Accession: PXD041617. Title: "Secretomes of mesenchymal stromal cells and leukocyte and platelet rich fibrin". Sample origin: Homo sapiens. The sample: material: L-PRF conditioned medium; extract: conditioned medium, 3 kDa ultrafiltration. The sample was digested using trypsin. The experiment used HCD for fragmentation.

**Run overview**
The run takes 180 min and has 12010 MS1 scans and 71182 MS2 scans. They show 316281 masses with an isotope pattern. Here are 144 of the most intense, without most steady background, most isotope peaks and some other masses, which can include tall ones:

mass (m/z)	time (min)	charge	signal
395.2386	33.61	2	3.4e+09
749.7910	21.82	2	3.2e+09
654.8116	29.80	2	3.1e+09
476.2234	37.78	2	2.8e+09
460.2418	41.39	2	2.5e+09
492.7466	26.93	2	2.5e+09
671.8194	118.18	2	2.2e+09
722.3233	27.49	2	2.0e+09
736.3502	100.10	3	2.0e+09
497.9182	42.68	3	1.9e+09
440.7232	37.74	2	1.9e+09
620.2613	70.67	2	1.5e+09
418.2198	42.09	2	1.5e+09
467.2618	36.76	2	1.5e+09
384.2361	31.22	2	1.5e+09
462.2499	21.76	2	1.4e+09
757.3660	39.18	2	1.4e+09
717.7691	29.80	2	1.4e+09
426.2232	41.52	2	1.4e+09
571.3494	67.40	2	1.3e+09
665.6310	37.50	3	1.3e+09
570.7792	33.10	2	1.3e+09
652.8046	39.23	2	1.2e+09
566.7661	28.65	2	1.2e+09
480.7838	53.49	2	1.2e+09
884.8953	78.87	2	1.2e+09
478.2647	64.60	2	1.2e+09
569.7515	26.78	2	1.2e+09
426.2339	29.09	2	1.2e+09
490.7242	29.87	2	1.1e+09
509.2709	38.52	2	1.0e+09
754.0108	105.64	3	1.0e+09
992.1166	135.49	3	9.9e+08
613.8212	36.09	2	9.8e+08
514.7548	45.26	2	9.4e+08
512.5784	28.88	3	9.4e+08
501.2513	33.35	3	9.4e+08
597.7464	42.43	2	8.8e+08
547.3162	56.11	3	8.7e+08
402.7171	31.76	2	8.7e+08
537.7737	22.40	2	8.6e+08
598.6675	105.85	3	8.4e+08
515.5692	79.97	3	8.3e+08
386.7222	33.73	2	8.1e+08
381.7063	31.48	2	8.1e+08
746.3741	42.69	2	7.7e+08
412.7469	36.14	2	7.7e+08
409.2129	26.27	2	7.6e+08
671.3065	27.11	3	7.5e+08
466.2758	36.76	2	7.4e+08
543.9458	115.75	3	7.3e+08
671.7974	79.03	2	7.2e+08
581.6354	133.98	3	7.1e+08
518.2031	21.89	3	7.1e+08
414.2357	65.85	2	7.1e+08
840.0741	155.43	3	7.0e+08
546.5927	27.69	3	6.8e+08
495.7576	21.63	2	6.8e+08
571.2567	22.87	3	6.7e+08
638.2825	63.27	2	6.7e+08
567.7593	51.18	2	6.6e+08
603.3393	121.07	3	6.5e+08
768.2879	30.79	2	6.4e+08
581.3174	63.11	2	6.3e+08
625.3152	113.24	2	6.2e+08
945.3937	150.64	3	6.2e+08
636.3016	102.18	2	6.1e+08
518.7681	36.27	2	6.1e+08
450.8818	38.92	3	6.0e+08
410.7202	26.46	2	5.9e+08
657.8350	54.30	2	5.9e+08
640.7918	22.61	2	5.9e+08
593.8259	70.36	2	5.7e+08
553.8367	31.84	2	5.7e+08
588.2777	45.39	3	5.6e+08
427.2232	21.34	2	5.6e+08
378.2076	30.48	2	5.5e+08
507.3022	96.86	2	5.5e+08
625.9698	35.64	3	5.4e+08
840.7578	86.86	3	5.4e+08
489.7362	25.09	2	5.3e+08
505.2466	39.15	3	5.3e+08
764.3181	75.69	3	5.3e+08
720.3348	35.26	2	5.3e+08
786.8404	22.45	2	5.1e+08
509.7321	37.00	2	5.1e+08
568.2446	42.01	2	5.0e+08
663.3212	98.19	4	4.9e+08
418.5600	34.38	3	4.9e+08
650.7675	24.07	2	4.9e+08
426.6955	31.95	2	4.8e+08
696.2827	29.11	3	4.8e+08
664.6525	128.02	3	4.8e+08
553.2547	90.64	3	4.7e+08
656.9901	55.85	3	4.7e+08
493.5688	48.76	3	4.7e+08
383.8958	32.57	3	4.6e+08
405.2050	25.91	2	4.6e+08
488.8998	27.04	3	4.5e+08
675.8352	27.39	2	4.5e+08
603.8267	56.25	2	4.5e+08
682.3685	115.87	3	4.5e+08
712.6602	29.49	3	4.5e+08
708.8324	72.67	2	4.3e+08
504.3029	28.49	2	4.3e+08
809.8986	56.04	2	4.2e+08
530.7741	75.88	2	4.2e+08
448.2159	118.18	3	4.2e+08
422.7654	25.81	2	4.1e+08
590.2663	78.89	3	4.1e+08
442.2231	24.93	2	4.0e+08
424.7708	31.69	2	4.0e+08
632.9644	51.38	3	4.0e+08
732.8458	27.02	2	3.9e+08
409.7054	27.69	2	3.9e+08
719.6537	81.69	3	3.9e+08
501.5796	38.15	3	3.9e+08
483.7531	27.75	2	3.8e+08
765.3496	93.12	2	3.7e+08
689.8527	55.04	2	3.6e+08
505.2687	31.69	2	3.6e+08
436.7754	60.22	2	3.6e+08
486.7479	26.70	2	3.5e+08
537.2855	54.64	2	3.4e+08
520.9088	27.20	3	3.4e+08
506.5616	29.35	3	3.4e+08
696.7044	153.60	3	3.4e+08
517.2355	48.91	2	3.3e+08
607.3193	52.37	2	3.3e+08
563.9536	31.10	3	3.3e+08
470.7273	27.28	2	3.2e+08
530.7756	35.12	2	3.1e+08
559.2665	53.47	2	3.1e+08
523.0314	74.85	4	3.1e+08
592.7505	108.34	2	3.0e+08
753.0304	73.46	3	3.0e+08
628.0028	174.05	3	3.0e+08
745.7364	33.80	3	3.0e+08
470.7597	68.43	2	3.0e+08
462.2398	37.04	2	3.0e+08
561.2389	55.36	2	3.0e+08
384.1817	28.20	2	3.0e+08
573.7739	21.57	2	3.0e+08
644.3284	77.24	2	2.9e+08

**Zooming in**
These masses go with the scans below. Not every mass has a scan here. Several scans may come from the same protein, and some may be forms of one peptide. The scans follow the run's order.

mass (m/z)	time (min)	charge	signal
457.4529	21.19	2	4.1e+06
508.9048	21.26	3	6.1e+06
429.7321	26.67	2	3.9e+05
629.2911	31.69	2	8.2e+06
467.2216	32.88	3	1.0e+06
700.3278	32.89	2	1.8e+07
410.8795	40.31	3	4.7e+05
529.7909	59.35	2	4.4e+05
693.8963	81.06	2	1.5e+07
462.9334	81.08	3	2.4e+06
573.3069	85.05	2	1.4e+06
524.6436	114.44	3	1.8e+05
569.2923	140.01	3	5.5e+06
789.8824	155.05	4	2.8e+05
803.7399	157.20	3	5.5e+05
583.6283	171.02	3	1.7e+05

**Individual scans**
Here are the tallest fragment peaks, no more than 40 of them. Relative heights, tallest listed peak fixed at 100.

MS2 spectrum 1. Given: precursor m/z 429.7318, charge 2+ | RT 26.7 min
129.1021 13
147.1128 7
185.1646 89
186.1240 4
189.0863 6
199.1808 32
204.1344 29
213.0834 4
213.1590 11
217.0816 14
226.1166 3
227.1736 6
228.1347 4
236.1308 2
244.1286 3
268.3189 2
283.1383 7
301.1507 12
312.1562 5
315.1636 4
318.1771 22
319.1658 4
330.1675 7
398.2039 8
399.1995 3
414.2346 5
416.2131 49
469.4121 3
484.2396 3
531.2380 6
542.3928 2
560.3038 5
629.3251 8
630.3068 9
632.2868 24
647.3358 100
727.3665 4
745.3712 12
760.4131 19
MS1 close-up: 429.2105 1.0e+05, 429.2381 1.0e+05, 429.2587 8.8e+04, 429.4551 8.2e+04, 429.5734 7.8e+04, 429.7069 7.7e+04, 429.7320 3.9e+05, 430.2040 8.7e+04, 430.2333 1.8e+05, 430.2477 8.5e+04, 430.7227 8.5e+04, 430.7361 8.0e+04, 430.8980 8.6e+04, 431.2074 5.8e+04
Best hit: ILTDPDGK
Reliability: secure, 99%
Protein: Apolipoprotein B-100 (APOB, P04114)
Ions assigned: 129.1021: y_1-H2O | 147.1128: y_1 | 186.1240: y_2-H2O | 199.1808: a_2 | 204.1344: y_2 | 227.1736: b_2 | 301.1507: y_3-H2O | 312.1562: internal LTD-H2O | 319.1658: y_3 | 330.1675: internal LTD | 398.2039: y_4-H2O | 416.2131: y_4 | 531.2380: y_5 | 632.2868: y_6 | 727.3665: y_7-H2O | 745.3712: y_7

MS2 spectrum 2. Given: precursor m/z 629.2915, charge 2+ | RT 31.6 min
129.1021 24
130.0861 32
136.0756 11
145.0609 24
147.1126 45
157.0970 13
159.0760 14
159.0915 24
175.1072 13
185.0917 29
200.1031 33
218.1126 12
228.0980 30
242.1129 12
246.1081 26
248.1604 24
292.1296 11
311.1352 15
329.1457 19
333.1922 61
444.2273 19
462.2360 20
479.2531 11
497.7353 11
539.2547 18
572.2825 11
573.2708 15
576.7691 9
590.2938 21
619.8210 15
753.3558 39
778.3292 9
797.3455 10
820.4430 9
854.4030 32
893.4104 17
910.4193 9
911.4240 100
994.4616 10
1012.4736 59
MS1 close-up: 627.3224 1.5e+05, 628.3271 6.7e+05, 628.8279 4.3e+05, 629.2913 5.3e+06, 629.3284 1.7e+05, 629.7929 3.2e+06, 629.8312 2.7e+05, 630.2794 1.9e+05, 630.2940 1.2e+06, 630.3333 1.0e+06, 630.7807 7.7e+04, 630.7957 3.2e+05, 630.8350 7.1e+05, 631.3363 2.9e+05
Best hit: SGTTGTYQEWK
Reliability: secure, 99%
Protein: Apolipoprotein B-100 (APOB, P04114)
Ions assigned: 129.1021: y_1-H2O | 130.0861: y_1-NH3 | 136.0756: immonium Y | 145.0609: b_2 | 147.1126: y_1 | 159.0760: internal GT | 159.0915: immonium W | 218.1126: a_3 | 228.0980: b_3-H2O | 246.1081: b_3 | 292.1296: internal YQ | 329.1457: b_4-H2O | 333.1922: y_2 | 444.2273: y_3-H2O | 462.2360: y_3 | 497.7353: y_8-H2O++ | 572.2825: y_4-H2O | 573.2708: y_4-NH3 | 576.7691: y_10-H2O++ | 590.2938: y_4 | 753.3558: y_5 | 778.3292: b_8-H2O | 854.4030: y_6 | 893.4104: y_7-H2O | 911.4240: y_7 | 994.4616: y_8-H2O | 1012.4736: y_8

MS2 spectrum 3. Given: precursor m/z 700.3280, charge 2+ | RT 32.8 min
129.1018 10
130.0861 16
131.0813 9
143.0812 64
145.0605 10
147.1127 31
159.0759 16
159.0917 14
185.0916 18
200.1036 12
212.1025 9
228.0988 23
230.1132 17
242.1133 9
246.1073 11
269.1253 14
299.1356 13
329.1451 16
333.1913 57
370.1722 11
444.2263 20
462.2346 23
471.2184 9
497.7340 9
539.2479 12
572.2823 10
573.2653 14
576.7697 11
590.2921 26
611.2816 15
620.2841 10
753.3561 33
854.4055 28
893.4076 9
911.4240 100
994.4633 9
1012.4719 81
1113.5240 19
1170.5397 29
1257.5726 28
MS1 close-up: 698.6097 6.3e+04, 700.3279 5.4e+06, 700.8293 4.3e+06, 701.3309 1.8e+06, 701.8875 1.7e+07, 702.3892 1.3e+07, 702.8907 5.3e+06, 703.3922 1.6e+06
Against scan 2, the neutral mass is about 142.07 Da heavier. Shared peaks include scan 2's y_1, y_2, y_3, y_4, y_5, y_6, y_7 and y_8.
Best hit: AASGTTGTYQEWK
Reliability: secure, 99%
Protein: Apolipoprotein B-100 (APOB, P04114)
Ions assigned: 129.1018: y_1-H2O | 130.0861: y_1-NH3 | 131.0813: internal AS-CO | 143.0812: b_2 | 145.0605: internal SG | 147.1127: y_1 | 159.0759: internal AS | 159.0917: immonium W | 212.1025: b_3-H2O | 228.0988: internal SGT-H2O | 230.1132: b_3 | 246.1073: internal SGT | 269.1253: b_4-H2O | 333.1913: y_2 | 370.1722: b_5-H2O | 444.2263: y_3-H2O | 462.2346: y_3 | 471.2184: b_6-H2O | 497.7340: y_8-H2O++ | 572.2823: y_4-H2O | 573.2653: y_4-NH3 | 576.7697: y_10-H2O++ | 590.2921: y_4 | 620.2841: y_11-H2O++ | 753.3561: y_5 | 854.4055: y_6 | 893.4076: y_7-H2O | 911.4240: y_7 | 994.4633: y_8-H2O | 1012.4719: y_8 | 1113.5240: y_9 | 1170.5397: y_10 | 1257.5726: y_11

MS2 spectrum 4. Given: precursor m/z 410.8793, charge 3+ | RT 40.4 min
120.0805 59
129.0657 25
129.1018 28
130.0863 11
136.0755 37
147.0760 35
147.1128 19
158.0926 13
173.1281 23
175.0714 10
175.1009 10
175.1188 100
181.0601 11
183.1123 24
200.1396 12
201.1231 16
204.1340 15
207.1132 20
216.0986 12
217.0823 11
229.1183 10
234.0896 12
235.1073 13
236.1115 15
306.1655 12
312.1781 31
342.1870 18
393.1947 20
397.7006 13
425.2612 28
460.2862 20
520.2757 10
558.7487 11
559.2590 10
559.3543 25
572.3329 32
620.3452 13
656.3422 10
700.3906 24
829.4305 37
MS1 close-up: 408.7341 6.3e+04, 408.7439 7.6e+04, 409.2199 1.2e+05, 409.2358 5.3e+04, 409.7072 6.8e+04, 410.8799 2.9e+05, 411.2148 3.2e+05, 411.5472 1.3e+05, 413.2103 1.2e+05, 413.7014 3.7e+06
Best hit: SSQVEQFLHR
Reliability: secure, 99%
Protein: Apolipoprotein B-100 (APOB, P04114)
Ions assigned: 120.0805: immonium F | 147.0760: a_2 | 158.0926: y_1-NH3 | 175.0714: b_2 | 175.1188: y_1 | 201.1231: internal VE-CO | 216.0986: internal SQ | 229.1183: internal VE | 312.1781: y_2 | 342.1870: y_5-NH3++ | 425.2612: y_3 | 572.3329: y_4 | 700.3906: y_5 | 829.4305: y_6

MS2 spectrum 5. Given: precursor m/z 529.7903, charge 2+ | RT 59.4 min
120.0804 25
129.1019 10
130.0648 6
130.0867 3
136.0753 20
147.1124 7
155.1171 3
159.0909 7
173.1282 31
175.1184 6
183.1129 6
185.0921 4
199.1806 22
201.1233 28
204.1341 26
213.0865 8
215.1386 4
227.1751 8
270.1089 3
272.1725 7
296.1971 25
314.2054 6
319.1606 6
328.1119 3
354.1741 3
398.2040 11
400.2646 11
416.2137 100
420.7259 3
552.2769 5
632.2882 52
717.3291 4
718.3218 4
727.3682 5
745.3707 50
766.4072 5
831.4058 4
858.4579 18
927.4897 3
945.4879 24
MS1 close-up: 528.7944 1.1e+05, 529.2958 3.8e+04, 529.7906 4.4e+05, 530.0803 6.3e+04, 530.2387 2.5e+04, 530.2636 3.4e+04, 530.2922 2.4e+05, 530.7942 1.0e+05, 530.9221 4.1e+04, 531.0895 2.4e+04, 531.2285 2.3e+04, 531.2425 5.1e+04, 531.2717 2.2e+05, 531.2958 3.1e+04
Against scan 1, this peptide measures about 200.12 Da heavier. The peaks in common include scan 1's y_1, y_2, y_3, y_4, y_6 and y_7.
Best hit: LSILTDPDGK
Reliability: secure, 99%
Protein: Apolipoprotein B-100 (APOB, P04114)
Ions assigned: 129.1019: y_1-H2O | 130.0867: y_1-NH3 | 147.1124: y_1 | 173.1282: a_2 | 183.1129: b_2-H2O | 185.0921: internal DP-CO | 199.1806: internal IL-CO | 201.1233: b_2 | 204.1341: y_2 | 213.0865: internal DP | 215.1386: internal LT | 227.1751: internal IL | 270.1089: internal PDG | 296.1971: b_3-H2O | 314.2054: b_3 | 319.1606: y_3 | 328.1119: internal DPD | 398.2040: y_4-H2O | 416.2137: y_4 | 420.7259: y_8-H2O++ | 632.2882: y_6 | 727.3682: y_7-H2O | 745.3707: y_7 | 858.4579: y_8 | 945.4879: y_9

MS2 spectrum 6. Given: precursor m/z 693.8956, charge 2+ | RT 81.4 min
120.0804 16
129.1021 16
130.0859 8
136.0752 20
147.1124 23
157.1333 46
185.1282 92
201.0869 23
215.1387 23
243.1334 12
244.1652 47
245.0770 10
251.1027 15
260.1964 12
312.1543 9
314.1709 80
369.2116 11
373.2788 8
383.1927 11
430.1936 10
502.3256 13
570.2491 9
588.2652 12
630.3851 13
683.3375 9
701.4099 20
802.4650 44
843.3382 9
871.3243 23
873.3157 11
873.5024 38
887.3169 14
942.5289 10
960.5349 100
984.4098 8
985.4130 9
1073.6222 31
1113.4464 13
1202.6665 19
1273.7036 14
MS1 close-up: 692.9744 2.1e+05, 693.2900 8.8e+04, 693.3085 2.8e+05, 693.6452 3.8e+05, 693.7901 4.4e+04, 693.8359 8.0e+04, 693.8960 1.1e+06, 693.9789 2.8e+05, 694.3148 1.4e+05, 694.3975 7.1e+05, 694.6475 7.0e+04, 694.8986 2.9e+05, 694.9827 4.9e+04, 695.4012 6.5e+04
Best hit: IAELSATAQEIIK
Reliability: secure, 99%
Protein: Apolipoprotein B-100 (APOB, P04114)
Ions assigned: 129.1021: y_1-H2O | 130.0859: y_1-NH3 | 147.1124: y_1 | 157.1333: a_2 | 185.1282: b_2 | 201.0869: internal AE | 215.1387: internal EL-CO | 243.1334: internal EL | 260.1964: y_2 | 314.1709: b_3 | 373.2788: y_3 | 430.1936: internal TAQE | 502.3256: y_4 | 630.3851: y_5 | 701.4099: y_6 | 802.4650: y_7 | 873.5024: y_8 | 942.5289: y_9-H2O | 960.5349: y_9 | 1073.6222: y_10 | 1202.6665: y_11 | 1273.7036: y_12

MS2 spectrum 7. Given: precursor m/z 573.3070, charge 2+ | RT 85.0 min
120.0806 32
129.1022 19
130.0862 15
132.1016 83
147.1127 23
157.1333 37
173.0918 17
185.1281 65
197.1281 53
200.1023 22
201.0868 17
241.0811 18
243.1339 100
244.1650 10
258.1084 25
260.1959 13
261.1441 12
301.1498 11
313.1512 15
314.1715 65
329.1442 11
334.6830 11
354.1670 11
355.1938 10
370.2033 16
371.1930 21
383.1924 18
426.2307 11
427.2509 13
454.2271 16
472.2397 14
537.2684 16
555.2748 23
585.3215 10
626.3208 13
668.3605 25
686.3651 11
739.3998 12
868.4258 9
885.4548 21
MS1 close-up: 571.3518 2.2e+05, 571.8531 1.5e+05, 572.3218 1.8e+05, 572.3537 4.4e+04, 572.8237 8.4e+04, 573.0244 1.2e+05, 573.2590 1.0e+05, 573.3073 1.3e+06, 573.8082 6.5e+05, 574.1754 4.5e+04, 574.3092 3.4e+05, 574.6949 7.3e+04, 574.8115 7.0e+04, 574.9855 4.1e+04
Compared with scan 6, the neutral mass is about 241.18 Da lighter. Recurring here: scan 6's b_2 and b_3. Moved by the same mass: that scan's y_3 to 132.1016 (y_1 here), y_4 to 261.1441 (y_2 here).
Best hit: IAELSATAQEI
Reliability: secure, 99%
Protein: Apolipoprotein B-100 (APOB, P04114)
Ions assigned: 132.1016: y_1 | 157.1333: a_2 | 173.0918: internal AT | 185.1281: b_2 | 200.1023: internal AQ | 201.0868: internal AE | 243.1339: y_2-H2O | 258.1084: internal QE | 261.1441: y_2 | 301.1498: internal TAQ | 314.1715: b_3 | 329.1442: internal AQE | 371.1930: y_3-H2O | 427.2509: b_4 | 585.3215: b_6 | 668.3605: b_7-H2O | 686.3651: b_7 | 739.3998: b_8-H2O | 868.4258: b_9-NH3 | 885.4548: b_9

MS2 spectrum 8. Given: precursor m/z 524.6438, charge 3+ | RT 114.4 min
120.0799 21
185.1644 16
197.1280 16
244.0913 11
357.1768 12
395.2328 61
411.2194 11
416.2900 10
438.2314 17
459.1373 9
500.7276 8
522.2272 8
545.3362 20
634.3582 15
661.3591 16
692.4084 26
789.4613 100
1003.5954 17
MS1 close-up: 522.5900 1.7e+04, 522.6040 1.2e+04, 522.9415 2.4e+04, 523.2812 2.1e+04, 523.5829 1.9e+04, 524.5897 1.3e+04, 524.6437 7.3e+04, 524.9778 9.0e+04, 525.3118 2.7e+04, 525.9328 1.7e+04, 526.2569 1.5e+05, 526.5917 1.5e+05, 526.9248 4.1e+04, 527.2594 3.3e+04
Best hit: QDLVITLPFELRK
Reliability: secure, 99%
Protein: Apolipoprotein B-100 (APOB, P04114)
Ions assigned: 120.0799: immonium F | 244.0913: b_2 | 357.1768: b_3 | 395.2328: y_6++ | 416.2900: y_3 | 438.2314: b_4-H2O | 545.3362: y_4 | 692.4084: y_5 | 789.4613: y_6 | 1003.5954: y_8

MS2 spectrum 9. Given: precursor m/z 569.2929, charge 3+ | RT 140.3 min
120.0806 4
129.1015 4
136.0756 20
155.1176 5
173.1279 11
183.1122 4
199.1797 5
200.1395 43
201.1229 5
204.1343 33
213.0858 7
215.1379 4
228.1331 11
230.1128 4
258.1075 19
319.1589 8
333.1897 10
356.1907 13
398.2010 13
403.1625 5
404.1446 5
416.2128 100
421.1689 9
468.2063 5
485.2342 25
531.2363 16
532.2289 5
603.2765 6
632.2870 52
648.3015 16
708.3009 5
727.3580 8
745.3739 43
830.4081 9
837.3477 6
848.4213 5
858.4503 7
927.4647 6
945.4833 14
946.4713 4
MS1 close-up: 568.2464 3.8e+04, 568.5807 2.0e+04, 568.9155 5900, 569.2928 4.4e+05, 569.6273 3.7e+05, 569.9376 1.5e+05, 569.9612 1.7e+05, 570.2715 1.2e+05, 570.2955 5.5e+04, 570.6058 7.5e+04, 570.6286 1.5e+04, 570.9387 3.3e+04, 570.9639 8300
Against scan 5, the neutral mass is about 647.29 Da heavier. The peaks in common include that scan's y_2, y_3, y_4, y_6, y_7, y_8 and y_9. Shifted by that mass: that scan's b_2 to 848.4213 (b_7 here).
Best hit: NIQEYLSILTDPDGK
Reliability: secure, 99%
Protein: Apolipoprotein B-100 (APOB, P04114)
Ions assigned: 129.1015: y_1-H2O | 136.0756: immonium Y | 173.1279: internal LS-CO | 183.1122: internal LS-H2O | 200.1395: a_2 | 201.1229: internal LS | 204.1343: y_2 | 213.0858: internal DP | 215.1379: internal LT | 228.1331: b_2 | 230.1128: internal QE-CO | 258.1075: internal QE | 319.1589: y_3 | 356.1907: b_3 | 398.2010: y_4-H2O | 403.1625: internal QEY-H2O | 416.2128: y_4 | 421.1689: internal QEY | 468.2063: b_4-NH3 | 485.2342: b_4 | 531.2363: y_5 | 632.2870: y_6 | 648.3015: b_5 | 727.3580: y_7-H2O | 745.3739: y_7 | 830.4081: b_7-H2O | 848.4213: b_7 | 858.4503: y_8 | 927.4647: y_9-H2O | 945.4833: y_9

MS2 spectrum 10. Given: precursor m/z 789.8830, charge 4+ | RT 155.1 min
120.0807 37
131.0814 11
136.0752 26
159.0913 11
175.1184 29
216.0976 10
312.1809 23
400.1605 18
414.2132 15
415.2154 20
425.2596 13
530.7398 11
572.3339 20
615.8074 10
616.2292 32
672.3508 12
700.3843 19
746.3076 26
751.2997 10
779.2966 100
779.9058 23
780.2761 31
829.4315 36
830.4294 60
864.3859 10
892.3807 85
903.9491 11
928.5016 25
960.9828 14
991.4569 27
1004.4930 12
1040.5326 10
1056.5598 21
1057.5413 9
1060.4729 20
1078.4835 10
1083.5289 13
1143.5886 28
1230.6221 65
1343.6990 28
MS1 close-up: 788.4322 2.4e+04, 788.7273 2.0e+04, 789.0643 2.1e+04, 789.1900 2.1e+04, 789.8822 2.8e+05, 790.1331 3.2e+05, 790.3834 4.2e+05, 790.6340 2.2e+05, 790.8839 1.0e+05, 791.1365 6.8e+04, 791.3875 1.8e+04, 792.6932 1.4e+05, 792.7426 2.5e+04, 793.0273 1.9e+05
Relative to scan 4, this peptide measures about 1925.89 Da heavier. The peaks in common include that scan's y_1, y_2, y_3, y_4, y_5 and y_6.
Best hit: DFHSEYIVSASNFTSQLSSQVEQFLHR
Reliability: secure, 99%
Protein: Apolipoprotein B-100 (APOB, P04114)
Ions assigned: 120.0807: immonium F | 136.0752: immonium Y | 175.1184: y_1 | 216.0976: internal SQ | 312.1809: y_2 | 400.1605: b_3 | 415.2154: y_6++ | 425.2596: y_3 | 530.7398: b_9-H2O++ | 572.3339: y_4 | 615.8074: y_10++ | 616.2292: b_5 | 672.3508: y_11++ | 700.3843: y_5 | 751.2997: a_6 | 779.2966: b_6 | 779.9058: y_13++ | 829.4315: y_6 | 830.4294: y_14++ | 864.3859: a_7 | 892.3807: b_7 | 903.9491: y_15++ | 928.5016: y_7 | 960.9828: y_16++ | 991.4569: b_8 | 1004.4930: y_17++ | 1056.5598: y_8 | 1060.4729: b_9-H2O | 1078.4835: b_9 | 1083.5289: y_19++ | 1143.5886: y_9 | 1230.6221: y_10 | 1343.6990: y_11

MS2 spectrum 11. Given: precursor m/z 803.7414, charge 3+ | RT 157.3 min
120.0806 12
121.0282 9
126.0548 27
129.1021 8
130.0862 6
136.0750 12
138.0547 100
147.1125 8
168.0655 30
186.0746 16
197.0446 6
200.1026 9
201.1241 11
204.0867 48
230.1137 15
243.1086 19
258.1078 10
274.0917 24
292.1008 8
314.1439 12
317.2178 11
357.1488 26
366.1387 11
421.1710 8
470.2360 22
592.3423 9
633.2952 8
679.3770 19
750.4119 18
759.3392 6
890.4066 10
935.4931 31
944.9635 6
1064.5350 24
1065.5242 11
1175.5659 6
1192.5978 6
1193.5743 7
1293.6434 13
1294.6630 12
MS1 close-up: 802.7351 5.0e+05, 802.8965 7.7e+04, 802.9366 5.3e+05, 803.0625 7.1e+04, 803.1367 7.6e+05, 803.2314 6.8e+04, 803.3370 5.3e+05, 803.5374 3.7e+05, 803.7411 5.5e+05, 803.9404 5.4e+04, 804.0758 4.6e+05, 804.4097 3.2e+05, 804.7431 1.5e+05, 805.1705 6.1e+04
Best hit: [Carbamyl]-AQNLYQELLTQEGQASFQGLK
Reliability: probable, 85%
Protein: Apolipoprotein B-100 (APOB, P04114)
Ions assigned: 120.0806: immonium F | 129.1021: y_1-H2O | 130.0862: y_1-NH3 | 136.0750: immonium Y | 147.1125: y_1 | 243.1086: b_2 | 317.2178: y_3 | 357.1488: b_3 | 421.1710: internal YQE | 470.2360: b_4 | 592.3423: y_5 | 633.2952: b_5 | 679.3770: y_6 | 750.4119: y_7 | 890.4066: b_7 | 935.4931: y_9 | 1064.5350: y_10 | 1175.5659: y_11-NH3 | 1192.5978: y_11 | 1293.6434: y_12

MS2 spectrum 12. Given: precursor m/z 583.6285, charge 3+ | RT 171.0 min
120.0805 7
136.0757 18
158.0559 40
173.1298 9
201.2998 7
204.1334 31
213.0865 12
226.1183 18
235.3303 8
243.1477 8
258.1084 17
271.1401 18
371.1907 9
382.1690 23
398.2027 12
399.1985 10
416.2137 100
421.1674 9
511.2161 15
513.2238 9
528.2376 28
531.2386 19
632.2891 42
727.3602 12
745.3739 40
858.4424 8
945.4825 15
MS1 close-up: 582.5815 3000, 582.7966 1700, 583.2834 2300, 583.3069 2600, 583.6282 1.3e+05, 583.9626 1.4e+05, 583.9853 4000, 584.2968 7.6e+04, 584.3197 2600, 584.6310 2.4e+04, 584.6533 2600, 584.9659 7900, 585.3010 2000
Against scan 9, the neutral mass is about 43.01 Da heavier. Recurring here: scan 9's y_2, y_4, y_5, y_6, y_7, y_8 and y_9. Shifted by that mass: scan 9's b_2 to 271.1401, b_3 to 399.1985, b_4 to 528.2376.
Best hit: [Carbamyl]-NIQEYLSILTDPDGK
Reliability: probable, 90%
Protein: Apolipoprotein B-100 (APOB, P04114)
Ions assigned: 136.0757: immonium Y | 158.0559: b_1 | 204.1334: y_2 | 213.0865: internal DP | 243.1477: a_2 | 258.1084: internal QE | 271.1401: b_2 | 371.1907: internal IQE | 382.1690: b_3-NH3 | 398.2027: y_4-H2O | 399.1985: b_3 | 416.2137: y_4 | 511.2161: b_4-NH3 | 513.2238: y_5-H2O | 528.2376: b_4 | 531.2386: y_5 | 632.2891: y_6 | 727.3602: y_7-H2O | 745.3739: y_7 | 858.4424: y_8 | 945.4825: y_9

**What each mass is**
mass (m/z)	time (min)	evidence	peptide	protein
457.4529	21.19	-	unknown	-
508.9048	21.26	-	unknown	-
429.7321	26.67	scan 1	ILTDPDGK	APOB
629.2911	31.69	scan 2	SGTTGTYQEWK	APOB
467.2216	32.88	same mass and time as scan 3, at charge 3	AASGTTGTYQEWK	APOB
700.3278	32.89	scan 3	AASGTTGTYQEWK	APOB
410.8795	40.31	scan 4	SSQVEQFLHR	APOB
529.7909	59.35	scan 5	LSILTDPDGK	APOB
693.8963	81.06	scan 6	IAELSATAQEIIK	APOB
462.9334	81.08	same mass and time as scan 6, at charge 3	IAELSATAQEIIK	APOB
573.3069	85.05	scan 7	IAELSATAQEI	APOB
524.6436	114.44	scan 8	QDLVITLPFELRK	APOB
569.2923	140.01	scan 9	NIQEYLSILTDPDGK	APOB
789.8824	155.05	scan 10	DFHSEYIVSASNFTSQLSSQVEQFLHR	APOB
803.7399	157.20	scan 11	[Carbamyl]-AQNLYQELLTQEGQASFQGLK	APOB
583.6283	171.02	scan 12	[Carbamyl]-NIQEYLSILTDPDGK	APOB

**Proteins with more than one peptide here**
- Scans 1, 2, 3, 4, 5, 6, 7, 8, 9, 10, 11 and 12: 11 peptides of Apolipoprotein B-100 (APOB, P04114). These scans cover residues 4133-4145, 4148-4168, 4247-4259, 4420-4461 and 4466-4478 of its 4563 residues.